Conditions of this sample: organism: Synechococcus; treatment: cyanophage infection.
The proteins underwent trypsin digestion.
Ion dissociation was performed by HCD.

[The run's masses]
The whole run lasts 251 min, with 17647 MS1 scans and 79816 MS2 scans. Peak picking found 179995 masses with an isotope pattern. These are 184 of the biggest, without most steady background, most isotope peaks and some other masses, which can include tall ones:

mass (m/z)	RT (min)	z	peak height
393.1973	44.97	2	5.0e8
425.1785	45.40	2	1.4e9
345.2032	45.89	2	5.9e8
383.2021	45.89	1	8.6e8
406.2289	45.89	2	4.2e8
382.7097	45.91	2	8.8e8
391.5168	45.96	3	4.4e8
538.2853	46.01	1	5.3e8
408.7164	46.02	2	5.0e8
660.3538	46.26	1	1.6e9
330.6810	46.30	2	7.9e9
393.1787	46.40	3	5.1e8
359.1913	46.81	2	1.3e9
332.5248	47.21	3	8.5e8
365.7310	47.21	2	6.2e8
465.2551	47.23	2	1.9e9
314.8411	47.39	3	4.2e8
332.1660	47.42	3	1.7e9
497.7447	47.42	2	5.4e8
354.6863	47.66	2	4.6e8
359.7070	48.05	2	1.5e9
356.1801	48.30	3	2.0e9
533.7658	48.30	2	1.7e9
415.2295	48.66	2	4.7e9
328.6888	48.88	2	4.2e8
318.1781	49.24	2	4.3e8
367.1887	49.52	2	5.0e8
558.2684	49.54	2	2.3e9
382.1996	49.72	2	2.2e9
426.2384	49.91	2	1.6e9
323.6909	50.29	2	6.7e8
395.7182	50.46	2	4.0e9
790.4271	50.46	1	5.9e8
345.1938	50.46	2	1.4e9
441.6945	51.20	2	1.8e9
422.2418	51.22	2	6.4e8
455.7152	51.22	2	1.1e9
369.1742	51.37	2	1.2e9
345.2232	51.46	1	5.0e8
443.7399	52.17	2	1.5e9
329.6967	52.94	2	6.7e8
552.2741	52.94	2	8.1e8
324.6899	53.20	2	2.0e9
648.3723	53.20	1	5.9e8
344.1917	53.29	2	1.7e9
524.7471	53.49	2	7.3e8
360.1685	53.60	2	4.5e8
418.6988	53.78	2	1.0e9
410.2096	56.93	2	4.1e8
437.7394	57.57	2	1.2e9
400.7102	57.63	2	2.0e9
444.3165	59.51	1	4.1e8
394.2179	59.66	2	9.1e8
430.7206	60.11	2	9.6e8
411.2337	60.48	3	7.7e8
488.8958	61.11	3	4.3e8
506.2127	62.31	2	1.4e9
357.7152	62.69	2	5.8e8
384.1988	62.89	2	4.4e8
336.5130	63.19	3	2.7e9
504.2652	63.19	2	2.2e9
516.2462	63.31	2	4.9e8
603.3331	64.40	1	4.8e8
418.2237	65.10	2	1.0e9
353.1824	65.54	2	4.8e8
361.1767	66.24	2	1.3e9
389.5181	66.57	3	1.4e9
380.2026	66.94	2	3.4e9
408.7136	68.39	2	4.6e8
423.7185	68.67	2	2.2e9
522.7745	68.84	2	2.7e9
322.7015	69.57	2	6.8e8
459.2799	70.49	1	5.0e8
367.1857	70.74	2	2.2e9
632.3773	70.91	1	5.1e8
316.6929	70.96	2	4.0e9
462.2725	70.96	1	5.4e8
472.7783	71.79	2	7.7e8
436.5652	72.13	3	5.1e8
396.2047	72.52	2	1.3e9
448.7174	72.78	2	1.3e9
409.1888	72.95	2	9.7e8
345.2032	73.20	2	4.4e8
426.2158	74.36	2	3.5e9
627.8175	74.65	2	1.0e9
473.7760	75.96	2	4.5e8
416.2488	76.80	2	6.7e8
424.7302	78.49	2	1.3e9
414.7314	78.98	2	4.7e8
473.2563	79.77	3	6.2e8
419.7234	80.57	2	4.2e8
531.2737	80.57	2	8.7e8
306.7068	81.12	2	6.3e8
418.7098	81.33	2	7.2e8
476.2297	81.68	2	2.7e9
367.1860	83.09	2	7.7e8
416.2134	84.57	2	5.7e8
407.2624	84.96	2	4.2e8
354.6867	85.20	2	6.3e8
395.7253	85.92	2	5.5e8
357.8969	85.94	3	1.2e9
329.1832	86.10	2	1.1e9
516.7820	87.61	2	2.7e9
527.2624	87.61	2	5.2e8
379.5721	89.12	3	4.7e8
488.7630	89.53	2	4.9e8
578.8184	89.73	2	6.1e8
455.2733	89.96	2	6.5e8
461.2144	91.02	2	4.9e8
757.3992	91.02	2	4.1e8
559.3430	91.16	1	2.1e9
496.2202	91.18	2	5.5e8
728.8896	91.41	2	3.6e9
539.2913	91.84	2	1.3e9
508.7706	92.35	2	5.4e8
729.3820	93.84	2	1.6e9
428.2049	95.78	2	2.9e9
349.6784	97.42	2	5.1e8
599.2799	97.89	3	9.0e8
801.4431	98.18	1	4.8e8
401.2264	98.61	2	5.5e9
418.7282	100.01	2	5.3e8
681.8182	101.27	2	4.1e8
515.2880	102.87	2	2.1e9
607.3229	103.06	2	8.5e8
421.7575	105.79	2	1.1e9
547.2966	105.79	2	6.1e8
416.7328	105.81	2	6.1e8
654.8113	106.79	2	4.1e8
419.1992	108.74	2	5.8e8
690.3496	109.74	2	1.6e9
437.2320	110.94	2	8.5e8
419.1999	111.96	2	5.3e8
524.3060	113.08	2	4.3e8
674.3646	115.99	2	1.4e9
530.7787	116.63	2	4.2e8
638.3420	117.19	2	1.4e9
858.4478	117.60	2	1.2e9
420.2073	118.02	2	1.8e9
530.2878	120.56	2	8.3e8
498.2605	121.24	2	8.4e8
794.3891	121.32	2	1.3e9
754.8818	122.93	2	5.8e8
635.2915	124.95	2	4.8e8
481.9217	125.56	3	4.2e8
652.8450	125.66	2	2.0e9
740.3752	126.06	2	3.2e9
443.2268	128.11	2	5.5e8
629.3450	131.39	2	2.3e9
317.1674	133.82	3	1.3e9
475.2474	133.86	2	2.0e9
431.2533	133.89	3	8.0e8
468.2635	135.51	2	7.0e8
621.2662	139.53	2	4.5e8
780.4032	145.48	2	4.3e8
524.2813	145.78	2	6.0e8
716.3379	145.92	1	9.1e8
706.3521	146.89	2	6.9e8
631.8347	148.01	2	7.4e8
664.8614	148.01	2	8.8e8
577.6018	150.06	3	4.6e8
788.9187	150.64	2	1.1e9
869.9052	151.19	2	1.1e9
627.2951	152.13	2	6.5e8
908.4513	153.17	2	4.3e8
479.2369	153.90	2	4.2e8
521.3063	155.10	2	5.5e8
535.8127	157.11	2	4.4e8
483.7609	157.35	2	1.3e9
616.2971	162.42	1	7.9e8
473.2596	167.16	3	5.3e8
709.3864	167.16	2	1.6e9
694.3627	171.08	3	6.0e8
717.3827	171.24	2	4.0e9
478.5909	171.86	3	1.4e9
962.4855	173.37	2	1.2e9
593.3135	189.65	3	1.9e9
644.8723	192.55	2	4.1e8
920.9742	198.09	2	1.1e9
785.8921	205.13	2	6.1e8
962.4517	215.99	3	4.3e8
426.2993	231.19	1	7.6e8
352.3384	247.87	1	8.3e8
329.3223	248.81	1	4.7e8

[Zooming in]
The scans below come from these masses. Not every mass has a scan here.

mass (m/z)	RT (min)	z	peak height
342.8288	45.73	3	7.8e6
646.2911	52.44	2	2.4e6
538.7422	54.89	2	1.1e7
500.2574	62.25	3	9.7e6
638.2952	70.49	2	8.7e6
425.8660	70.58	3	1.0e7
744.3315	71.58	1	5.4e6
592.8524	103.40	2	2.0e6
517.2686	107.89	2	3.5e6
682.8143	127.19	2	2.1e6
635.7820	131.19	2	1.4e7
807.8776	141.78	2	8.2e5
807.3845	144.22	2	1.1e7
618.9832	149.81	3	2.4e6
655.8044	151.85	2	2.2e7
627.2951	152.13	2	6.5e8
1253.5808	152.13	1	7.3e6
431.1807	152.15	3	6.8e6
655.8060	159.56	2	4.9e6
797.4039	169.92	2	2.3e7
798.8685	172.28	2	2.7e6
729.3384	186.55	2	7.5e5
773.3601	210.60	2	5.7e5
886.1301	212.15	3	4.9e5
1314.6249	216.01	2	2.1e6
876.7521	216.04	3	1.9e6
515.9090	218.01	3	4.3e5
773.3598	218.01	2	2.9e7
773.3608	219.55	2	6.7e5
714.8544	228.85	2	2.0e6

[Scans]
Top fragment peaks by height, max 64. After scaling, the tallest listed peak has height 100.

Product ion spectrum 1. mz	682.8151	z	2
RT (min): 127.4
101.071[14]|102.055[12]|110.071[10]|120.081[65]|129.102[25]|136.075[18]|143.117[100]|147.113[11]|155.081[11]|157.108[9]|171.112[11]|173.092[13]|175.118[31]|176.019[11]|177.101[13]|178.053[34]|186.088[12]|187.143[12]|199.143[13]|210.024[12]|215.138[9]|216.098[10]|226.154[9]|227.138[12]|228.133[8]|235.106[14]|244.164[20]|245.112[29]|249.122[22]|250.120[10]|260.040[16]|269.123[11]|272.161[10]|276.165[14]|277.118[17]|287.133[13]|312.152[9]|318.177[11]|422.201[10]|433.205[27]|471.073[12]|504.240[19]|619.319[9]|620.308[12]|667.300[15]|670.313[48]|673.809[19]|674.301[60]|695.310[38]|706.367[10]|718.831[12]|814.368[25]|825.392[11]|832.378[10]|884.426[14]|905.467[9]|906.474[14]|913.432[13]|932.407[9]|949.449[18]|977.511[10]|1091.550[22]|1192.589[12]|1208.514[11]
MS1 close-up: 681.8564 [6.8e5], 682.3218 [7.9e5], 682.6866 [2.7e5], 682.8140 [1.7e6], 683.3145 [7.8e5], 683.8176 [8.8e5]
Putative peptide: RFEFDGYSSTR
Assignment confidence: very high, 99%
Ion assignments:
* 102.055 = Imm-E
* 120.081 = Imm-F
* 136.075 = Imm-Y
* 157.108 = y1-H2O
* 175.118 = y1
* 276.165 = y2
* 433.205 = y4-NH3
* 670.313 = y6
* 673.809 = parent-H2O²⁺
* 674.301 = parent-NH3²⁺
* 695.310 = b5
* 932.407 = y8
* 1208.514 = y10

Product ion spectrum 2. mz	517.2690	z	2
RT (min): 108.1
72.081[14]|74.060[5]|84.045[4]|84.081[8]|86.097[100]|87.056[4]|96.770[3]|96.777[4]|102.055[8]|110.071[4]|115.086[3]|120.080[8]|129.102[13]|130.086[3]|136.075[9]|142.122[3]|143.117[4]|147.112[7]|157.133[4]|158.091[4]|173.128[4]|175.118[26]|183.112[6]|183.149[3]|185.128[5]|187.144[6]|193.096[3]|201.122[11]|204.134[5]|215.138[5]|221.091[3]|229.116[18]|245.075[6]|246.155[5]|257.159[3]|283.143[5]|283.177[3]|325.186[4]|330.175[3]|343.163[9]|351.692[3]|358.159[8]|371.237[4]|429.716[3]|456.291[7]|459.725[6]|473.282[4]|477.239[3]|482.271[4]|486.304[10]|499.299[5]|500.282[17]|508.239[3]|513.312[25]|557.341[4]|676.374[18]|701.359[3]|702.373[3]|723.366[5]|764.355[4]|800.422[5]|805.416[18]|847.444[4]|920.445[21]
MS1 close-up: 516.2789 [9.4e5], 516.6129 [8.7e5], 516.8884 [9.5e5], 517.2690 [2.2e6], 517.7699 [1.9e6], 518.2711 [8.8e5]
Putative peptide: IDEYGPIAR
Assignment confidence: very high, 99%
Ion assignments:
* 84.045 = Imm-E-H2O
* 86.097 = Imm-L/I
* 102.055 = Imm-E
* 136.075 = Imm-Y
* 157.133 = int(IA-CO)
* 158.091 = y1-NH3
* 175.118 = y1
* 185.128 = int(IA)
* 193.096 = int(YG-CO)
* 201.122 = a2
* 221.091 = int(YG)
* 229.116 = b2
* 245.075 = int(DE)
* 246.155 = y2
* 257.159 = y5²⁺
* 330.175 = y6-NH3²⁺
* 358.159 = b3
* 456.291 = y4
* 513.312 = y5
* 676.374 = y6
* 805.416 = y7
* 920.445 = y8

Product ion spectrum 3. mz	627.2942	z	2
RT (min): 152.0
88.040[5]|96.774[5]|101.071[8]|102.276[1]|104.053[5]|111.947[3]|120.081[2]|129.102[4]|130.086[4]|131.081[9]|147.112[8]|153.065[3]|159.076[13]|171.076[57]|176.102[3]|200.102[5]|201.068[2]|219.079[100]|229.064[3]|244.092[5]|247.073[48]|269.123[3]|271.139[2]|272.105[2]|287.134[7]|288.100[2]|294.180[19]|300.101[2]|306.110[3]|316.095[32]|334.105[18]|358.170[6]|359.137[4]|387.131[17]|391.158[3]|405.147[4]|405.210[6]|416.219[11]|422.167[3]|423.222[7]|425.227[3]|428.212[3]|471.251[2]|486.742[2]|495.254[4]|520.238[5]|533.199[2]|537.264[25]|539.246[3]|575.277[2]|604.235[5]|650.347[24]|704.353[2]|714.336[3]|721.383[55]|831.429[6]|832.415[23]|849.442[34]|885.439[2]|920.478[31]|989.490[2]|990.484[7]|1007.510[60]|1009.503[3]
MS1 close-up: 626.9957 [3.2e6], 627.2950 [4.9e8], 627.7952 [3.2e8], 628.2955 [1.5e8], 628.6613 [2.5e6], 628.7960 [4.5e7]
Putative peptide: DMSAQALNEFK
Assignment confidence: very high, 99%
Ion assignments:
* 88.040 = a1
* 101.071 = Imm-Q
* 104.053 = Imm-M
* 120.081 = Imm-F
* 129.102 = y1-H2O
* 130.086 = y1-NH3
* 131.081 = int(SA-CO)
* 147.112 = y1
* 159.076 = int(SA)
* 200.102 = int(AQ)
* 219.079 = a2
* 229.064 = b2-H2O
* 244.092 = int(NE)
* 247.073 = b2
* 269.123 = int(SAQ-H2O)
* 271.139 = int(AQA)
* 287.134 = int(SAQ)
* 294.180 = y2
* 306.110 = a3
* 316.095 = b3-H2O
* 334.105 = b3
* 358.170 = int(SAQA)
* 387.131 = b4-H2O
* 391.158 = int(NEF)
* 405.210 = y3-H2O
* 416.219 = y7-H2O²⁺
* 423.222 = y3
* 425.227 = y7²⁺
* 428.212 = int(ALNE)
* 495.254 = y9-H2O²⁺
* 520.238 = y4-NH3
* 533.199 = b5
* 537.264 = y4
* 604.235 = b6
* 650.347 = y5
* 704.353 = y6-NH3
* 721.383 = y6
* 831.429 = y7-H2O
* 832.415 = y7-NH3
* 849.442 = y7
* 920.478 = y8
* 990.484 = y9-NH3
* 1007.510 = y9

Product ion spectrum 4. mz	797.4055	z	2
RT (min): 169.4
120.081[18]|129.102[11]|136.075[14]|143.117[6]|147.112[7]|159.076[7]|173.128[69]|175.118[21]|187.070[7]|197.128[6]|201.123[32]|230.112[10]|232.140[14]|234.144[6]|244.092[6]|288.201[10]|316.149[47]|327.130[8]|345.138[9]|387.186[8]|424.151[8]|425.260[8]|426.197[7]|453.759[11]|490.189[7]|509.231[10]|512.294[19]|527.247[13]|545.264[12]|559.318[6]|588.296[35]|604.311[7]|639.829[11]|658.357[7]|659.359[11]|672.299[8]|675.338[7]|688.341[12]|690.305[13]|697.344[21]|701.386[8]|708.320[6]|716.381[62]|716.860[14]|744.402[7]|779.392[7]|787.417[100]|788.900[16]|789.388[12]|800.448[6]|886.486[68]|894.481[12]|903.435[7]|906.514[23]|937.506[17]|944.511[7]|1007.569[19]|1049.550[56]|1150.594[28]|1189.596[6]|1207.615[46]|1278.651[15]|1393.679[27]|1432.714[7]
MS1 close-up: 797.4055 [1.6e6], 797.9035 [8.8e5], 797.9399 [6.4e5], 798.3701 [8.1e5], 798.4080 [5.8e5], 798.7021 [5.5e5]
Putative peptide: SIDAGTYVAGFSHLR
Assignment confidence: very high, 99%
Ion assignments:
* 120.081 = Imm-F
* 136.075 = Imm-Y
* 159.076 = int(GT)
* 173.128 = a2
* 175.118 = y1
* 187.070 = int(DA)
* 201.123 = b2
* 230.112 = int(AGT)
* 244.092 = int(DAG)
* 288.201 = y2
* 316.149 = b3
* 345.138 = int(DAGT)
* 387.186 = b4
* 425.260 = y3
* 426.197 = b5-H2O
* 512.294 = y4
* 527.247 = b6-H2O
* 604.311 = y11²⁺
* 639.829 = y12²⁺
* 659.359 = y5
* 688.341 = y13-H2O²⁺
* 690.305 = b7-H2O
* 697.344 = y13²⁺
* 708.320 = b7
* 716.381 = y6
* 787.417 = y7
* 886.486 = y8
* 1049.550 = y9
* 1150.594 = y10
* 1189.596 = y11-H2O
* 1207.615 = y11
* 1278.651 = y12
* 1393.679 = y13

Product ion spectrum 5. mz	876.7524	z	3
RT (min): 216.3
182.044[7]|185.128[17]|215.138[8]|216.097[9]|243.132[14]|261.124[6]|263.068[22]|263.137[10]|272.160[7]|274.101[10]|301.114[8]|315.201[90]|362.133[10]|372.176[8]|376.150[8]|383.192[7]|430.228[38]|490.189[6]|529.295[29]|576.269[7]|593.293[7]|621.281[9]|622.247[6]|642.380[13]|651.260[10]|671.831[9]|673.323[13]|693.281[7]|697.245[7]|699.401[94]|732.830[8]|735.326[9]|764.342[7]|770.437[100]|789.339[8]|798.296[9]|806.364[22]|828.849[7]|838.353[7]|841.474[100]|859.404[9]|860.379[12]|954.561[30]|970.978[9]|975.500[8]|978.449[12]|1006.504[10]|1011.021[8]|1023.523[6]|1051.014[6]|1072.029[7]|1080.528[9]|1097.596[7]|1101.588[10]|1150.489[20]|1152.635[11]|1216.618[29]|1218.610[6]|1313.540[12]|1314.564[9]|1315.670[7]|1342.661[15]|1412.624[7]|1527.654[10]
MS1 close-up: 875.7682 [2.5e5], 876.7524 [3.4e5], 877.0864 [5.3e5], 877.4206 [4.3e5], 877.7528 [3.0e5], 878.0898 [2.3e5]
Putative peptide: AISEGYNAATGDYVDM(ox)LAAGIVDPAK
Assignment confidence: very high, 99%
Ion assignments:
* 185.128 = b2
* 261.124 = int(M(ox)L)
* 263.068 = int(DM(ox))
* 263.137 = int(YV)
* 272.160 = b3
* 274.101 = int(SEG)
* 315.201 = y3
* 362.133 = int(VDM(ox))
* 376.150 = int(DM(ox)L)
* 383.192 = b4-H2O
* 430.228 = y4
* 529.295 = y5
* 593.293 = a6
* 621.281 = b6
* 642.380 = y6
* 699.401 = y7
* 735.326 = b7
* 770.437 = y8
* 789.339 = b8-NH3
* 806.364 = b8
* 841.474 = y9
* 860.379 = b9-NH3
* 954.561 = y10
* 978.449 = b10
* 1101.588 = y11
* 1150.489 = b12
* 1216.618 = y12
* 1412.624 = b14
* 1527.654 = b15

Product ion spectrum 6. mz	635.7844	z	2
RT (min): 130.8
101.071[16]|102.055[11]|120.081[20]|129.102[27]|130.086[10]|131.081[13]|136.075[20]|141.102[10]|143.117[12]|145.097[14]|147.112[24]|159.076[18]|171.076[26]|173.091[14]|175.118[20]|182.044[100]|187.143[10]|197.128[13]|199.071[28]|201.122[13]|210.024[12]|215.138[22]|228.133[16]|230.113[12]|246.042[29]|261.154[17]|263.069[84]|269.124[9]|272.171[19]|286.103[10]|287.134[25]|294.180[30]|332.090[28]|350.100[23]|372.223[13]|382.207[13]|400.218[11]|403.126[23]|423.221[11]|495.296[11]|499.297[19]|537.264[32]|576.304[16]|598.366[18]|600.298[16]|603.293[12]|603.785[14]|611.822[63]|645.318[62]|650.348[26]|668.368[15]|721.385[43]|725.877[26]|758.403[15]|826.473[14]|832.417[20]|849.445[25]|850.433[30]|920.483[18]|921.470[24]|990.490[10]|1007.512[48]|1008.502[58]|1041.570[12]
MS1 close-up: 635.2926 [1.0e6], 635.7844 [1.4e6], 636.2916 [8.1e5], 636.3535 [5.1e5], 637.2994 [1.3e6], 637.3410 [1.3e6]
Against scan 3, this peptide measures about 16.98 Da heavier. Recurring here: scan 3's y1, y2, y3, y4, y5 and y6.
Putative peptide: DM(ox)SAQ(deam)ALNEFK
Assignment confidence: high, 85%
Also possible: DM(ox)SAQALNEFK selected as M+1, very low, 15%
A deamidated peptide is hard to tell from a heavier isotope of the unmodified one.
Ion assignments for the first candidate:
* 102.055 = Imm-E
* 120.081 = Imm-F
* 129.102 = y1-H2O
* 130.086 = y1-NH3
* 147.112 = y1
* 199.071 = b2-CH4SO
* 263.069 = b2
* 286.103 = b3-CH4SO
* 294.180 = y2
* 332.090 = b3-H2O
* 350.100 = b3
* 403.126 = b4-H2O
* 423.221 = y3
* 537.264 = y4
* 603.785 = parent-CH4SO²⁺
* 650.348 = y5
* 721.385 = y6
* 832.417 = y7-H2O
* 850.433 = y7
* 921.470 = y8
* 990.490 = y9-H2O
* 1008.502 = y9

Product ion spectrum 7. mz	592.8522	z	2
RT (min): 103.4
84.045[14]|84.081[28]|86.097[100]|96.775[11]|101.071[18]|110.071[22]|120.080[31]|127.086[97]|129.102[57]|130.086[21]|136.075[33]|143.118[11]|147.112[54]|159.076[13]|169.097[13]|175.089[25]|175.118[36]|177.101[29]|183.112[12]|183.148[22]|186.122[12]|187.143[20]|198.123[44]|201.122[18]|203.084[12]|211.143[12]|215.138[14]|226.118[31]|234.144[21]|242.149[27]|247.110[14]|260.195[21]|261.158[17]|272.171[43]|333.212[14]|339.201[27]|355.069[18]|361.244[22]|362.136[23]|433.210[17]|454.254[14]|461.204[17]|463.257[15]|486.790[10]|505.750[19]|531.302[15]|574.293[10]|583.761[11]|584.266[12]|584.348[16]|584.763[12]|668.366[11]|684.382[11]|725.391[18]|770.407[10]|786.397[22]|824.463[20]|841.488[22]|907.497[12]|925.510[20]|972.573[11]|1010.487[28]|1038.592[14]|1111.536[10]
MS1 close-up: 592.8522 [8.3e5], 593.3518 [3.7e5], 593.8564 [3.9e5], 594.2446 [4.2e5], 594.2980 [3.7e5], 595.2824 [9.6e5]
Putative peptide: RVSPEGVVTLK
Assignment confidence: moderate, 70%
Also possible: anything else, very low, 30%
Ion assignments:
* 84.045 = Imm-E-H2O
* 84.081 = Imm-K-NH3
* 86.097 = Imm-L/I
* 129.102 = y1-H2O
* 130.086 = y1-NH3
* 147.112 = y1
* 260.195 = y2
* 361.244 = y3
* 454.254 = b9-H2O²⁺
* 463.257 = b9²⁺
* 725.391 = b7
* 824.463 = b8
* 907.497 = b9-H2O
* 925.510 = b9
* 1038.592 = b10

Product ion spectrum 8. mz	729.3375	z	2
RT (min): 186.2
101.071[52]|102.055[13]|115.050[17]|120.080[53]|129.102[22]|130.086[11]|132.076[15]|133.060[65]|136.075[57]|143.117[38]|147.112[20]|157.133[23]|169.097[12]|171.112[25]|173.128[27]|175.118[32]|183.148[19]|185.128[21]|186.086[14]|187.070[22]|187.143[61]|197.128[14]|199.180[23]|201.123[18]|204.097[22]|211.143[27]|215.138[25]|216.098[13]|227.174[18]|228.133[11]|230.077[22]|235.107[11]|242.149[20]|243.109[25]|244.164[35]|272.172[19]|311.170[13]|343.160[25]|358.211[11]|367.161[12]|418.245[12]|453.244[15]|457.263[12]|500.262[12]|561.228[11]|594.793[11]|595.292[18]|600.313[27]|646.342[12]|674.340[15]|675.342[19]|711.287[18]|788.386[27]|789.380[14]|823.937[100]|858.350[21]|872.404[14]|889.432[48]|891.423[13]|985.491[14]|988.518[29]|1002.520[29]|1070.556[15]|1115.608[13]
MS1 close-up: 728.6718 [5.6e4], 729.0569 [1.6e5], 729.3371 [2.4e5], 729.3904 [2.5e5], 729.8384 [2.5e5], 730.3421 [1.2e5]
Putative peptide: GGQPLFFGEGTYAN
Assignment confidence: very high, 99%
Ion assignments:
* 101.071 = Imm-Q
* 102.055 = Imm-E
* 115.050 = b2
* 120.080 = Imm-F
* 133.060 = y1
* 136.075 = Imm-Y
* 186.086 = y2-H2O
* 187.070 = y2-NH3
* 204.097 = y2
* 243.109 = b3
* 358.211 = int(PLF)
* 367.161 = y3
* 453.244 = b5
* 600.313 = b6
* 711.287 = y7
* 858.350 = y8

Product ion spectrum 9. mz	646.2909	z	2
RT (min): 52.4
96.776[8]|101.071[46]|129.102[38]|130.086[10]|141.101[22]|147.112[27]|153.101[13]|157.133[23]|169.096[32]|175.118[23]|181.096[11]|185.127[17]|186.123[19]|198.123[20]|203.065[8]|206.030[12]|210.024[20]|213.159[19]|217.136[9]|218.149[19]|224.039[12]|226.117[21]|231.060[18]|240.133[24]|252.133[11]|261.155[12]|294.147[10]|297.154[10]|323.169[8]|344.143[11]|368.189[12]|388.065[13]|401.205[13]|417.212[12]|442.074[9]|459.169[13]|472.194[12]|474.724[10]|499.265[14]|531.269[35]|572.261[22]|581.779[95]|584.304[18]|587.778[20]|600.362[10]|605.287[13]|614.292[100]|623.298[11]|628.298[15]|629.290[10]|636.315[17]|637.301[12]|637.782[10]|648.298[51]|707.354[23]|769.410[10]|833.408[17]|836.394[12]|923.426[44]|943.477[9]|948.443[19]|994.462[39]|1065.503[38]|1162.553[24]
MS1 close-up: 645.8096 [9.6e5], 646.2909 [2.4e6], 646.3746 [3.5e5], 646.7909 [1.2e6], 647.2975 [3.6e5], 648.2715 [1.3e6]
Putative peptide: DDLDGKPEQM(ox)K
Assignment confidence: very high, 99%
Ion assignments:
* 101.071 = Imm-Q
* 129.102 = y1-H2O
* 130.086 = y1-NH3
* 147.112 = y1
* 203.065 = a2
* 231.060 = b2
* 294.147 = y2
* 344.143 = b3
* 417.212 = y7²⁺
* 459.169 = b4
* 474.724 = y8²⁺
* 499.265 = y9-CH4SO²⁺
* 531.269 = y9²⁺
* 584.304 = y5-CH4SO
* 614.292 = parent-CH4SO²⁺
* 637.782 = parent-NH3²⁺
* 648.298 = y5
* 769.410 = y7-CH4SO
* 833.408 = y7
* 948.443 = y8

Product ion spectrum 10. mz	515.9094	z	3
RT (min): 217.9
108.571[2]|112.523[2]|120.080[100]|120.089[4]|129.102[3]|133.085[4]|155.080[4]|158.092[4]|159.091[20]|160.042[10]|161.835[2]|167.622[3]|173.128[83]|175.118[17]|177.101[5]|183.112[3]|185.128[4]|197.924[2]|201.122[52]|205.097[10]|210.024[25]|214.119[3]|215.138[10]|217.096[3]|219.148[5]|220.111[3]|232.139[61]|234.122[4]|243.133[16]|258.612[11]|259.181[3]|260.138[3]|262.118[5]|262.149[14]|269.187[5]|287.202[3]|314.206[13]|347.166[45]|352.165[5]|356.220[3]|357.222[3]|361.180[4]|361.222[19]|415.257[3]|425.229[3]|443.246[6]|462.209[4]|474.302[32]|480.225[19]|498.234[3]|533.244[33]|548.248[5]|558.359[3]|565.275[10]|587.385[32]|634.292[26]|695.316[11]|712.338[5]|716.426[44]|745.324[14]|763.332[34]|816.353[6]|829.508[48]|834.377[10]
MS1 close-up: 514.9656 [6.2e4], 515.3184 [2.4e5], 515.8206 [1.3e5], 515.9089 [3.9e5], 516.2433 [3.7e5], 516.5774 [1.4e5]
Putative peptide: FGFVNFAETWN(deam)GR
Assignment confidence: very high, 99%
Ion assignments:
* 120.080 = Imm-F
* 158.092 = y1-NH3
* 159.091 = Imm-W
* 175.118 = y1
* 177.101 = a2
* 205.097 = b2
* 214.119 = int(VN)
* 232.139 = y2
* 234.122 = int(NF-CO)
* 258.612 = y4-NH3²⁺
* 262.118 = int(NF)
* 347.166 = y3
* 352.165 = b3
* 533.244 = y4
* 548.248 = y9²⁺
* 565.275 = b5
* 634.292 = y5
* 695.316 = b6-NH3
* 712.338 = b6
* 745.324 = y6-H2O
* 763.332 = y6
* 816.353 = y7-H2O
* 834.377 = y7

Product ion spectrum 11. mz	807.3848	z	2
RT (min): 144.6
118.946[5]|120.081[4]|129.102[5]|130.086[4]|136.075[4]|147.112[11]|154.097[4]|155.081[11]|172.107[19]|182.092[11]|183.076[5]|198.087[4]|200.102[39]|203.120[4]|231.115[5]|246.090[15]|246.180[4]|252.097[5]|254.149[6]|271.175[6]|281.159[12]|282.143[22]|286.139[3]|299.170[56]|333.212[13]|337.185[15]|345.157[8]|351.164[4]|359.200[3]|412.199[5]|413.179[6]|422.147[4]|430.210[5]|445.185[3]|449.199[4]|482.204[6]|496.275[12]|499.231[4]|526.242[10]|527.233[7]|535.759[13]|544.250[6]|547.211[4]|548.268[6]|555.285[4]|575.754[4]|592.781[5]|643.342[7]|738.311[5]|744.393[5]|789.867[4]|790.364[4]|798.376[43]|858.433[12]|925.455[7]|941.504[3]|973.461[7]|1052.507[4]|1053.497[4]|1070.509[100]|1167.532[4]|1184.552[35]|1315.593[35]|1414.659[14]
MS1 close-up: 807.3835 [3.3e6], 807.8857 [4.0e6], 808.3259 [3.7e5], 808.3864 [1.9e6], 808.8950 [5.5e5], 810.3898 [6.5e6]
Putative peptide: QAVMNPDNTFYSVK
Assignment confidence: very high, 99%
Ion assignments:
* 120.081 = Imm-F
* 129.102 = y1-H2O
* 130.086 = y1-NH3
* 136.075 = Imm-Y
* 147.112 = y1
* 172.107 = a2
* 182.092 = b2-H2O
* 183.076 = b2-NH3
* 200.102 = b2
* 203.120 = int(VM-CO)
* 231.115 = int(VM)
* 246.090 = int(MN)
* 246.180 = y2
* 271.175 = a3
* 281.159 = b3-H2O
* 282.143 = b3-NH3
* 299.170 = b3
* 333.212 = y3
* 345.157 = int(VMN)
* 412.199 = b4-H2O
* 413.179 = b4-NH3
* 430.210 = b4
* 496.275 = y4
* 526.242 = b5-H2O
* 535.759 = y9²⁺
* 544.250 = b5
* 592.781 = y10²⁺
* 643.342 = y5
* 738.311 = int(PDNTFY)
* 744.393 = y6
* 798.376 = parent-H2O²⁺
* 858.433 = y7
* 973.461 = y8
* 1052.507 = y9-H2O
* 1070.509 = y9
* 1167.532 = y10-NH3
* 1184.552 = y10
* 1315.593 = y11
* 1414.659 = y12

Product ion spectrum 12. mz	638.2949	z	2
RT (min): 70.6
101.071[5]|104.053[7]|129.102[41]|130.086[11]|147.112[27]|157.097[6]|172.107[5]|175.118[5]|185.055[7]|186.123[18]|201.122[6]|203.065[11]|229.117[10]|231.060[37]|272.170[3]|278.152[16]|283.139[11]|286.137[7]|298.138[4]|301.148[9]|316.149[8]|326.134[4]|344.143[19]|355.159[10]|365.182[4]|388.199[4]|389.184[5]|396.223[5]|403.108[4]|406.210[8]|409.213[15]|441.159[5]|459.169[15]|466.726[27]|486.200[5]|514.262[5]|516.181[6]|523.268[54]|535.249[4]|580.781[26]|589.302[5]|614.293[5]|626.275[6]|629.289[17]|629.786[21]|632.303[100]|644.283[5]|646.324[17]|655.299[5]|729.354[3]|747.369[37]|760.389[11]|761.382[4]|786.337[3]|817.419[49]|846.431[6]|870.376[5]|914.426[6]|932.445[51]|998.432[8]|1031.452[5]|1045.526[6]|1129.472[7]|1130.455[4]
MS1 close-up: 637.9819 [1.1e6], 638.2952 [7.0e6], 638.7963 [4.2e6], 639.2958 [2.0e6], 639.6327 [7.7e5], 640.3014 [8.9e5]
Compared with scan 9, the neutral mass is about 15.99 Da lighter. The peaks in common include scan 9's b2, b3, b4 and y1. Moved by the same mass, divided by the ion's charge: that scan's y2 to 278.152, y5 to 632.303, y7 to 817.419, y7²⁺ to 409.213, y8 to 932.445.
Putative peptide: DDLDGKPEQMK
Assignment confidence: very high, 99%
Ion assignments:
* 101.071 = Imm-Q
* 104.053 = Imm-M
* 129.102 = y1-H2O
* 130.086 = y1-NH3
* 147.112 = y1
* 186.123 = int(GK)
* 201.122 = int(DL-CO)
* 203.065 = a2
* 229.117 = int(DL)
* 231.060 = b2
* 278.152 = y2
* 286.137 = int(LDG)
* 301.148 = int(DGK)
* 316.149 = a3
* 326.134 = b3-H2O
* 344.143 = b3
* 355.159 = int(PEQ)
* 388.199 = y3-H2O
* 389.184 = y3-NH3
* 406.210 = y3
* 409.213 = y7²⁺
* 441.159 = b4-H2O
* 459.169 = b4
* 466.726 = y8²⁺
* 486.200 = int(PEQM)
* 514.262 = y9-H2O²⁺
* 523.268 = y9²⁺
* 535.249 = y4
* 580.781 = y10²⁺
* 614.293 = y5-H2O
* 626.275 = b6-H2O
* 629.289 = parent-H2O²⁺
* 629.786 = parent-NH3²⁺
* 632.303 = y5
* 644.283 = b6
* 817.419 = y7
* 870.376 = b8
* 914.426 = y8-H2O
* 932.445 = y8
* 998.432 = b9
* 1045.526 = y9
* 1129.472 = b10

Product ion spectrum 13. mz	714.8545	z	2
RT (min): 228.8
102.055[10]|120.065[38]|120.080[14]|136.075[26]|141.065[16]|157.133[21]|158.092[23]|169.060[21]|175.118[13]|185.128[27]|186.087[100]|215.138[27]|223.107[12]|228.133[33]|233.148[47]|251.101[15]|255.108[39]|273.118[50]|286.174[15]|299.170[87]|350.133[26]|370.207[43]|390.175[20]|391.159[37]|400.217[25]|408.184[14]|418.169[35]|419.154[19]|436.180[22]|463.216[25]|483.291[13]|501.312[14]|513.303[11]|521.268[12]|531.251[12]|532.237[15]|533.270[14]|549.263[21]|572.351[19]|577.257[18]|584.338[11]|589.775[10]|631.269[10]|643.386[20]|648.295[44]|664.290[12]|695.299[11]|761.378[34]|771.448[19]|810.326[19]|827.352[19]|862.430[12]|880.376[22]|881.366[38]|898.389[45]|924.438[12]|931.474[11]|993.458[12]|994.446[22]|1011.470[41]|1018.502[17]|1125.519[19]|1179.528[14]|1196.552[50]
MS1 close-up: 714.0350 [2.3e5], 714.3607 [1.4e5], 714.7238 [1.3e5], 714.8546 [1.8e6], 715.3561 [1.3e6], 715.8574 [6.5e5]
Putative peptide: ANSYIDYAINALT
Assignment confidence: very high, 99%
Ion assignments:
* 102.055 = y1-H2O
* 120.065 = y1
* 136.075 = Imm-Y
* 157.133 = int(AI-CO)
* 158.092 = a2
* 169.060 = b2-NH3
* 185.128 = int(AI)
* 186.087 = b2
* 215.138 = y2-H2O
* 223.107 = int(SY-CO)
* 228.133 = int(IN)
* 233.148 = y2
* 251.101 = int(SY)
* 255.108 = b3-H2O
* 273.118 = b3
* 286.174 = y3-H2O
* 299.170 = int(AIN)
* 350.133 = int(DYA)
* 370.207 = int(AINA)
* 400.217 = y4-H2O
* 408.184 = a4
* 418.169 = b4-H2O
* 419.154 = b4-NH3
* 436.180 = b4
* 463.216 = int(IDYA)
* 513.303 = y5-H2O
* 521.268 = a5
* 531.251 = b5-H2O
* 532.237 = b5-NH3
* 549.263 = b5
* 584.338 = y6-H2O
* 664.290 = b6
* 810.326 = b7-NH3
* 827.352 = b7
* 862.430 = y8-H2O
* 880.376 = b8-H2O
* 881.366 = b8-NH3
* 898.389 = b8
* 993.458 = b9-H2O
* 994.446 = b9-NH3
* 1011.470 = b9
* 1125.519 = b10
* 1179.528 = b11-NH3
* 1196.552 = b11

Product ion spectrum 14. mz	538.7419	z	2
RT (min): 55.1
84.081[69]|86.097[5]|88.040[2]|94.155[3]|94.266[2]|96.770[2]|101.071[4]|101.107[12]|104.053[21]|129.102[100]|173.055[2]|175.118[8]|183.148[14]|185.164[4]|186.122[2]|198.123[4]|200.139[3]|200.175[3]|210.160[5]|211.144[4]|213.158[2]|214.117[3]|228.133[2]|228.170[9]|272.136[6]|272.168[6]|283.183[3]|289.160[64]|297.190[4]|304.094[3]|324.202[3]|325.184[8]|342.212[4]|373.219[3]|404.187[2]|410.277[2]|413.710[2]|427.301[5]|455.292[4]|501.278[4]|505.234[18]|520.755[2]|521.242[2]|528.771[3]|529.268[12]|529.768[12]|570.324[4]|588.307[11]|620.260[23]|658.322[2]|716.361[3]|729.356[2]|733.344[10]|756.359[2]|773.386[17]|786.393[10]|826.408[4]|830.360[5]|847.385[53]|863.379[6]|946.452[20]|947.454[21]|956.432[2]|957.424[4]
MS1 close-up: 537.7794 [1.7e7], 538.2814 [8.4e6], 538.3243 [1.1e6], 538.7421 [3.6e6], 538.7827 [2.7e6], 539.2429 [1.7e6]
Putative peptide: DGMGQSQTPR
Assignment confidence: high, 90%
Ion assignments:
* 88.040 = a1
* 101.071 = Imm-Q
* 104.053 = Imm-M
* 173.055 = b2
* 175.118 = y1
* 272.168 = y2
* 304.094 = b3
* 373.219 = y3
* 501.278 = y4
* 588.307 = y5
* 716.361 = y6
* 756.359 = y7-NH3
* 773.386 = y7
Further peaks fit a co-eluting peptide: KVNIDTDNR, charge 2, m/z 537.78; its peaks: b2 228.170, y2 289.160, b3 342.212, y3 404.187, b4 455.292, y4 505.234, b5 570.324, y5 620.260, y6 733.344, b7 786.393, y7 847.385, y8 946.452

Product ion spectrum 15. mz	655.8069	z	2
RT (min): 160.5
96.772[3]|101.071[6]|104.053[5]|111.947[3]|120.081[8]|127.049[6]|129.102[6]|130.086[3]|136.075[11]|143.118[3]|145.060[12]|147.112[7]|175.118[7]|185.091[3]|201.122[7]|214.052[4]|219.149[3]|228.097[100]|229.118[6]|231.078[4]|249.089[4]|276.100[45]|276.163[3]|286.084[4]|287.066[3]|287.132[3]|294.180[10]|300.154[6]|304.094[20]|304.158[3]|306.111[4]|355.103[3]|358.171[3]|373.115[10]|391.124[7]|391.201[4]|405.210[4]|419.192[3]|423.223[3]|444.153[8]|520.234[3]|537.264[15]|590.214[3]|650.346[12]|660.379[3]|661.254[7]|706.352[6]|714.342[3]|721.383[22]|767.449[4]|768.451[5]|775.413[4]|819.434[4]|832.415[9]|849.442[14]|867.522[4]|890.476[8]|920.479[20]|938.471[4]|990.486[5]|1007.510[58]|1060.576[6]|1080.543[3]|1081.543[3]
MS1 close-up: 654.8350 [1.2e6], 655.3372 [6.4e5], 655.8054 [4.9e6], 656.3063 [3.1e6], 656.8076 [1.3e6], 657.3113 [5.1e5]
Putative peptide: (cam)-DMSAQALNEFK
Assignment confidence: very low, 35%
Also possible: DM(cam)SAQALNEFK, very low, 25%; D(cam)MSAQALNEFK, very low, 10%; anything else, very low, 30%
The peaks do not settle the modification site.
Ion assignments for the first candidate:
* 101.071 = Imm-Q
* 104.053 = Imm-M
* 120.081 = Imm-F
* 129.102 = y1-H2O
* 130.086 = y1-NH3
* 145.060 = a1
* 147.112 = y1
* 276.100 = a2
* 286.084 = b2-H2O
* 287.132 = int(SAQ)
* 294.180 = y2
* 304.094 = b2
* 358.171 = int(SAQA)
* 373.115 = b3-H2O
* 391.124 = b3
* 405.210 = y3-H2O
* 423.223 = y3
* 444.153 = b4-H2O
* 520.234 = y4-NH3
* 537.264 = y4
* 590.214 = b5
* 650.346 = y5
* 661.254 = b6
* 721.383 = y6
* 832.415 = y7-NH3
* 849.442 = y7
* 920.479 = y8
* 990.486 = y9-NH3
* 1007.510 = y9

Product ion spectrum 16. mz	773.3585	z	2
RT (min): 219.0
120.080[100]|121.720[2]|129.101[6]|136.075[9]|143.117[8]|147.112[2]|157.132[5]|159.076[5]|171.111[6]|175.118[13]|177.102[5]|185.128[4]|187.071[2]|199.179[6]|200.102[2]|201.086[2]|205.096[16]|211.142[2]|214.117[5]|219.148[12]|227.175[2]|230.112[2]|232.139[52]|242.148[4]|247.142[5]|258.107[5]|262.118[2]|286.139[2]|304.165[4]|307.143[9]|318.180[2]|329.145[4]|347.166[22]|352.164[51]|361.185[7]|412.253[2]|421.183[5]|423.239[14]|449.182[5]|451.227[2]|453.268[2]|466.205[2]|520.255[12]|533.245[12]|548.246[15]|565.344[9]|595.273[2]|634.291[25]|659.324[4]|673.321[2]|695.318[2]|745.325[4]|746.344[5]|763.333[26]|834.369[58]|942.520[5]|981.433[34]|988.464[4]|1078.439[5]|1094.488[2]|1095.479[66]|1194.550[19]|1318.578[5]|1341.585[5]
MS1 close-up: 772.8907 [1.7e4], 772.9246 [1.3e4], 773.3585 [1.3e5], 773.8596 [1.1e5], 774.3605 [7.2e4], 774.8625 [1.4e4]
Same neutral mass as scan 10, at another charge. The peaks in common include that scan's y1, y2, y3, y4, y5, y6, y7 and y9²⁺.
Putative peptide: FGFVNFAETWN(deam)GR
Assignment confidence: very high, 99%
Ion assignments:
* 120.080 = Imm-F
* 175.118 = y1
* 177.102 = a2
* 201.086 = int(AE)
* 205.096 = b2
* 214.117 = int(VN)
* 219.148 = int(FV-CO)
* 232.139 = y2
* 247.142 = int(FV)
* 262.118 = int(NF)
* 304.165 = int(GFV)
* 347.166 = y3
* 352.164 = b3
* 361.185 = int(FVN)
* 423.239 = a4
* 451.227 = b4
* 533.245 = y4
* 548.246 = y9²⁺
* 634.291 = y5
* 695.318 = b6-NH3
* 745.325 = y6-H2O
* 763.333 = y6
* 834.369 = y7
* 981.433 = y8
* 1095.479 = y9
* 1194.550 = y10

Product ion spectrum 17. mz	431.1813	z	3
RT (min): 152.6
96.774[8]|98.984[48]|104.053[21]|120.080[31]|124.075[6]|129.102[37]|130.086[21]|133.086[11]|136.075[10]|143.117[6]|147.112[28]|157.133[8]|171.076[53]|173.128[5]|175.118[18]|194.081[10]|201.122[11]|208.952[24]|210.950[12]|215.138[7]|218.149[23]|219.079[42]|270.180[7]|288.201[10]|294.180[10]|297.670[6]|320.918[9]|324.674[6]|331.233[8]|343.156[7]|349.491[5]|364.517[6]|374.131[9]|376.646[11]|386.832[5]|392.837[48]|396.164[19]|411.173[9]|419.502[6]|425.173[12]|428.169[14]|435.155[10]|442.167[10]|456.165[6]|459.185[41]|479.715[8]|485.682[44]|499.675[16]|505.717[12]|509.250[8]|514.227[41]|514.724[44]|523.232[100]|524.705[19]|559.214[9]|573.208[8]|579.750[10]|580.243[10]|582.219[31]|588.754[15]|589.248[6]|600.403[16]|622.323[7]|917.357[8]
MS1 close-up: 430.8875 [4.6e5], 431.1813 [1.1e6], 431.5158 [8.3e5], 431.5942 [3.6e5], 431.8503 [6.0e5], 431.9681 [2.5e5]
Putative peptide: DMSAQALNEFK, carrying a calcium ion in place of two protons (+37.947 Da) at an undetermined site
Assignment confidence: high, 90%
Ion assignments:
* 104.053 = Imm-M
* 120.080 = Imm-F
* 129.102 = y1-H2O
* 130.086 = y1-NH3
* 147.112 = y1
* 219.079 = a2
* 294.180 = y2
* 392.837 = y10³⁺
* 425.173 = parent-H2O³⁺
* 479.715 = y8²⁺
* 514.227 = y9-H2O²⁺
* 514.724 = y9-NH3²⁺
* 523.232 = y9²⁺
* 579.750 = y10-H2O²⁺
* 580.243 = y10-NH3²⁺
* 588.754 = y10²⁺

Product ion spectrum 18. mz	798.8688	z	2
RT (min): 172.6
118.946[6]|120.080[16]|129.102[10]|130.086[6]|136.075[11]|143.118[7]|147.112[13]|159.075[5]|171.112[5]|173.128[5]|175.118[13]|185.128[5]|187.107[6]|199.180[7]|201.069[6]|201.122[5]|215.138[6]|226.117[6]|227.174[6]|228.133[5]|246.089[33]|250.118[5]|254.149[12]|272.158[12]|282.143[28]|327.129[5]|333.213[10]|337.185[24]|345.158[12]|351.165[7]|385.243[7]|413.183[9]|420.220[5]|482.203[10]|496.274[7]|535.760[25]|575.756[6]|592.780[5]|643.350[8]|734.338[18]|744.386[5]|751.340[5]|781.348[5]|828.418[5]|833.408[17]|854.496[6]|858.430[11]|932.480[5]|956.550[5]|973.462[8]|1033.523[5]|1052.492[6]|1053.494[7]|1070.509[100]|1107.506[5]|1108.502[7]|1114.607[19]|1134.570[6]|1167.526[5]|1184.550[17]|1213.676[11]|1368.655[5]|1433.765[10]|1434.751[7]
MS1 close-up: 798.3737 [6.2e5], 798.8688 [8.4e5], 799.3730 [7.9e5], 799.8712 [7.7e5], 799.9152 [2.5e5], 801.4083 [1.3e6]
Against scan 11, the neutral mass is about 17.03 Da lighter. Shared peaks include that scan's y4, y6, y7, y8, y9, y9²⁺, y10 and y10²⁺. Moved by the same mass: that scan's b3 to 282.143, b4 to 413.183.
Putative peptide: (pyro)-QAVMNPDNTFYSVK
Assignment confidence: very high, 99%
Ion assignments:
* 120.080 = Imm-F
* 129.102 = y1-H2O
* 130.086 = y1-NH3
* 136.075 = Imm-Y
* 143.118 = int(AV-CO)
* 147.112 = y1
* 171.112 = int(AV)
* 187.107 = int(SV)
* 246.089 = int(MN)
* 254.149 = a3
* 282.143 = b3
* 327.129 = int(NPD)
* 333.213 = y3
* 345.158 = int(VMN)
* 413.183 = b4
* 496.274 = y4
* 535.760 = y9²⁺
* 592.780 = y10²⁺
* 734.338 = y13-H2O²⁺
* 744.386 = y6
* 858.430 = y7
* 973.462 = y8
* 1052.492 = y9-H2O
* 1053.494 = y9-NH3
* 1070.509 = y9
* 1167.526 = y10-NH3
* 1184.550 = y10

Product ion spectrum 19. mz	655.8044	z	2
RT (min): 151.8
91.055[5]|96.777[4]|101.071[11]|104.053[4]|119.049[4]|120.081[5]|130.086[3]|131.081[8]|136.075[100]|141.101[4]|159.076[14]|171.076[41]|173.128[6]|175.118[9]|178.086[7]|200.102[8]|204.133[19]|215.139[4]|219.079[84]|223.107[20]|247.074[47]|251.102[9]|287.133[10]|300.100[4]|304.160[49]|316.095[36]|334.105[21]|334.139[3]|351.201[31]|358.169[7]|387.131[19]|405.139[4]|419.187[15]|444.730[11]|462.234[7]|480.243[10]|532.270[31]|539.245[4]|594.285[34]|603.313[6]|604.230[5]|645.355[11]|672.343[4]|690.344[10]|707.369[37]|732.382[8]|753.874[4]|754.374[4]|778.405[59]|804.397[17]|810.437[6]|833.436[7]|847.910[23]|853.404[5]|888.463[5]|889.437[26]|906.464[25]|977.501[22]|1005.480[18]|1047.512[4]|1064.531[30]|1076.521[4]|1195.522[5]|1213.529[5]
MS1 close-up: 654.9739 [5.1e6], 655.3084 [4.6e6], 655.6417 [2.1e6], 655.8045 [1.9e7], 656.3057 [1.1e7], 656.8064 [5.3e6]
Putative peptide: unknown

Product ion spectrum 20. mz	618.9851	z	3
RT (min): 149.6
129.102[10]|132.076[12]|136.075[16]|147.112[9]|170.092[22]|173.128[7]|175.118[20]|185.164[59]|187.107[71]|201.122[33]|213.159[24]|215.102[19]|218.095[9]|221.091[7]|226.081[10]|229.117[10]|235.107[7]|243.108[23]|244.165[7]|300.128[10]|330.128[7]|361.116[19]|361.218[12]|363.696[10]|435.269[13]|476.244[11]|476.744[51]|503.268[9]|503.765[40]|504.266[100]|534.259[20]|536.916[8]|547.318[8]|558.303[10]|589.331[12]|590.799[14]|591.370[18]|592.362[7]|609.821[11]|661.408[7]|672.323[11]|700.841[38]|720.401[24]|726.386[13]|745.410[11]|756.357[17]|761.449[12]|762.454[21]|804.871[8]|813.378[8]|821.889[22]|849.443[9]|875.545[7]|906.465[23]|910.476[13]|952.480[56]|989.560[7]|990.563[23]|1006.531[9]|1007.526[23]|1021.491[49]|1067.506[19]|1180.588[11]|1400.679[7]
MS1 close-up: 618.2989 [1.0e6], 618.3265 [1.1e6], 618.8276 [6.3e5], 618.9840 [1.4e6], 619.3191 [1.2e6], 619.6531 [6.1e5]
Putative peptide: LVNQGYLDPEHLDSVR
Assignment confidence: very high, 99%
Ion assignments:
* 136.075 = Imm-Y
* 175.118 = y1
* 185.164 = a2
* 213.159 = b2
* 300.128 = int(NQG)
* 361.218 = y3
* 363.696 = y6²⁺
* 476.244 = y4
* 476.744 = y8²⁺
* 534.259 = y9²⁺
* 589.331 = y5
* 590.799 = y10²⁺
* 672.323 = y11²⁺
* 700.841 = y12²⁺
* 726.386 = y6
* 756.357 = y13-NH3²⁺
* 813.378 = y14-NH3²⁺
* 821.889 = y14²⁺
* 952.480 = y8
* 1067.506 = y9
* 1180.588 = y10
* 1400.679 = y12
Further peaks fit a co-eluting peptide: DVDGEEGVFLR, charge 2, m/z 618.30; its peaks: b2 215.102, b3 330.128, y3 435.269, y6 720.401, y7 849.443, y8 906.465, y9 1021.491

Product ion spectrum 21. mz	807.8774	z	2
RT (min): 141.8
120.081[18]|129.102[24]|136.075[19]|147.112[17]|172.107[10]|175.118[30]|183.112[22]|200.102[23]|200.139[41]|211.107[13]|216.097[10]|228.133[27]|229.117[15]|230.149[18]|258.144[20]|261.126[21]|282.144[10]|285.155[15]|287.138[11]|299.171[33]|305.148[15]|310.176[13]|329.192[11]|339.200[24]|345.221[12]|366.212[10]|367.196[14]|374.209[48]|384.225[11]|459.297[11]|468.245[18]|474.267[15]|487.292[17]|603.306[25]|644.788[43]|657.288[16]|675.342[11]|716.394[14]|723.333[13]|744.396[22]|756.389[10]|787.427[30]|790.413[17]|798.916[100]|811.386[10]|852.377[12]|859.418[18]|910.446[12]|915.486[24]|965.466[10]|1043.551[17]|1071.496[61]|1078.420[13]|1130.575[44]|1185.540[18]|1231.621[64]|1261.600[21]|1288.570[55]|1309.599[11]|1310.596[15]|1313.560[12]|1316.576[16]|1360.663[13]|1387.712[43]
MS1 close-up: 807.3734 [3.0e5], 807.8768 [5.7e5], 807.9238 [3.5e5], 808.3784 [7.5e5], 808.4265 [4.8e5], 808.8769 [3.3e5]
Against scan 11, the neutral mass is about 0.99 Da heavier. Recurring here: scan 11's b2, b3, y1 and y6. Shifted by that mass: scan 11's y7 to 859.418, y9 to 1071.496, y10 to 1185.540, y11 to 1316.576.
Putative peptide: QAVMNPDN(deam)TFYSVK
Assignment confidence: very high, 98%
Ion assignments:
* 120.081 = Imm-F
* 129.102 = y1-H2O
* 136.075 = Imm-Y
* 147.112 = y1
* 172.107 = a2
* 200.102 = b2
* 282.144 = b3-NH3
* 299.171 = b3
* 744.396 = y6
* 859.418 = y7
* 1071.496 = y9
* 1185.540 = y10
* 1316.576 = y11

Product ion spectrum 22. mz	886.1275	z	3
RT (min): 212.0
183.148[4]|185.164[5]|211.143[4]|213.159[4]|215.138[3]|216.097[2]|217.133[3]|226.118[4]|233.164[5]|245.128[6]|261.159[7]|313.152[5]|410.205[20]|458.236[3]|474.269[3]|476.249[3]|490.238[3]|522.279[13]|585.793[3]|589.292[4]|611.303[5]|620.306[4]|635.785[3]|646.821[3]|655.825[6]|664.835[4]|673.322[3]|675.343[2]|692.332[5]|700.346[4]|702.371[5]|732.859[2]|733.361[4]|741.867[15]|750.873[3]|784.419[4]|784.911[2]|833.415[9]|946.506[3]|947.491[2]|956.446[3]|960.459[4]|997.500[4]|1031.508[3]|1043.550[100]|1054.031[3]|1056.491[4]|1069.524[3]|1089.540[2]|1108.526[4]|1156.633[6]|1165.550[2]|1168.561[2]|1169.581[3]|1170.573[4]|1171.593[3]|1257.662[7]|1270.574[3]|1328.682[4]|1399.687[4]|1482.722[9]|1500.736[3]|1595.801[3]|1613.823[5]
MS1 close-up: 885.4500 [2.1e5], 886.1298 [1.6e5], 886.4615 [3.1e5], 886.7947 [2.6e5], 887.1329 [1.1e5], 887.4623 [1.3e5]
Putative peptide: VLSNLAHYGNTSAATIPLMLDEAVR
Assignment confidence: very high, 99%
Ion assignments:
* 183.148 = int(IP-CO)
* 185.164 = a2
* 211.143 = int(IP)
* 213.159 = b2
* 215.138 = int(TI)
* 216.097 = int(NT)
* 474.269 = y4
* 522.279 = y9²⁺
* 585.793 = b11²⁺
* 589.292 = y5
* 620.306 = b12-H2O²⁺
* 655.825 = b13-H2O²⁺
* 664.835 = b13²⁺
* 700.346 = b14²⁺
* 702.371 = y6
* 741.867 = b15-H2O²⁺
* 750.873 = b15²⁺
* 833.415 = y7
* 946.506 = y8
* 1043.550 = y9
* 1069.524 = b10
* 1156.633 = y10
* 1170.573 = b11
* 1257.662 = y11
* 1328.682 = parent²⁺
* 1399.687 = b14
* 1482.722 = b15-H2O
* 1500.736 = b15
* 1595.801 = b16-H2O
* 1613.823 = b16

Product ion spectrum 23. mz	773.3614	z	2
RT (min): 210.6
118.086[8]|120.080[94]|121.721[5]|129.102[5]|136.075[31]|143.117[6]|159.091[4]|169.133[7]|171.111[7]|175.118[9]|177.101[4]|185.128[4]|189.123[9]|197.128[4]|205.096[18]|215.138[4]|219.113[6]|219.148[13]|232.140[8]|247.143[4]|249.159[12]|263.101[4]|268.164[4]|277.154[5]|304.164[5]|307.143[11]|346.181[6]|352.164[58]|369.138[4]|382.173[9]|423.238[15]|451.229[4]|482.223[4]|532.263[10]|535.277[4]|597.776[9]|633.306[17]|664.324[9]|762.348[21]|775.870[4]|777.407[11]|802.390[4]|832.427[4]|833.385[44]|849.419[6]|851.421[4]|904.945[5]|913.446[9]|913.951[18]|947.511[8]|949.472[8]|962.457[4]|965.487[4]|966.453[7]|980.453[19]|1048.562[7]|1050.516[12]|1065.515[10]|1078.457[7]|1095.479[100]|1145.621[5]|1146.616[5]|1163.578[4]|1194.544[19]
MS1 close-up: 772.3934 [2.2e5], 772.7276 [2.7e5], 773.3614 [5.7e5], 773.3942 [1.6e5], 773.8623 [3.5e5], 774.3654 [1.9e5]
Same neutral mass as scan 10, at another charge, but 7 min earlier. A modification may sit on another residue here, which would move the fragments between the two sites. The peaks in common include scan 10's b2, b3, y1 and y2.
Putative peptide: FGFVN(deam)FAETWNGR
Assignment confidence: very high, 99%
Ion assignments:
* 120.080 = Imm-F
* 159.091 = Imm-W
* 175.118 = y1
* 177.101 = a2
* 205.096 = b2
* 219.113 = int(FA)
* 219.148 = int(FV-CO)
* 232.140 = y2
* 247.143 = int(FV)
* 263.101 = int(N(deam)F)
* 304.164 = int(GFV)
* 346.181 = y3
* 352.164 = b3
* 423.238 = a4
* 451.229 = b4
* 532.263 = y4
* 597.776 = y10²⁺
* 633.306 = y5
* 762.348 = y6
* 833.385 = y7
* 980.453 = y8
* 1078.457 = y9-NH3
* 1095.479 = y9
* 1194.544 = y10

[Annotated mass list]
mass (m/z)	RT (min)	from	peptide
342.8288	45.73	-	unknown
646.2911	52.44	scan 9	DDLDGKPEQM(ox)K
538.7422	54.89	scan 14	DGMGQSQTPR
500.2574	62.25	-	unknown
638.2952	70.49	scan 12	DDLDGKPEQMK
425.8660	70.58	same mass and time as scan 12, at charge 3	DDLDGKPEQMK
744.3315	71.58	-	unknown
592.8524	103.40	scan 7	RVSPEGVVTLK (uncertain)
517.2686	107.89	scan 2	IDEYGPIAR
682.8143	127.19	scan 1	RFEFDGYSSTR
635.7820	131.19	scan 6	DM(ox)SAQ(deam)ALNEFK
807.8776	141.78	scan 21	QAVMNPDN(deam)TFYSVK
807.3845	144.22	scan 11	QAVMNPDNTFYSVK
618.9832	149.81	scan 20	LVNQGYLDPEHLDSVR
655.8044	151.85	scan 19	unknown
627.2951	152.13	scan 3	DMSAQALNEFK
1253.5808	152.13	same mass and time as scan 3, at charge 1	DMSAQALNEFK
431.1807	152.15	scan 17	DMSAQALNEFK, carrying a calcium ion in place of two protons (+37.947 Da) at an undetermined site
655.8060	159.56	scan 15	(cam)-DMSAQALNEFK (only a guess)
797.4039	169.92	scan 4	SIDAGTYVAGFSHLR
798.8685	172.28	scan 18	(pyro)-QAVMNPDNTFYSVK
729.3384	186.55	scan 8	GGQPLFFGEGTYAN
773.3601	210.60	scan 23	FGFVN(deam)FAETWNGR
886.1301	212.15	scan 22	VLSNLAHYGNTSAATIPLMLDEAVR
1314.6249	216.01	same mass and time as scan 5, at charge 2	AISEGYNAATGDYVDM(ox)LAAGIVDPAK
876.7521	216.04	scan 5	AISEGYNAATGDYVDM(ox)LAAGIVDPAK
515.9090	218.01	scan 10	FGFVNFAETWN(deam)GR
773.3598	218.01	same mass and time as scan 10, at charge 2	FGFVNFAETWN(deam)GR
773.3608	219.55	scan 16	FGFVNFAETWN(deam)GR
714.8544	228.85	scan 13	ANSYIDYAINALT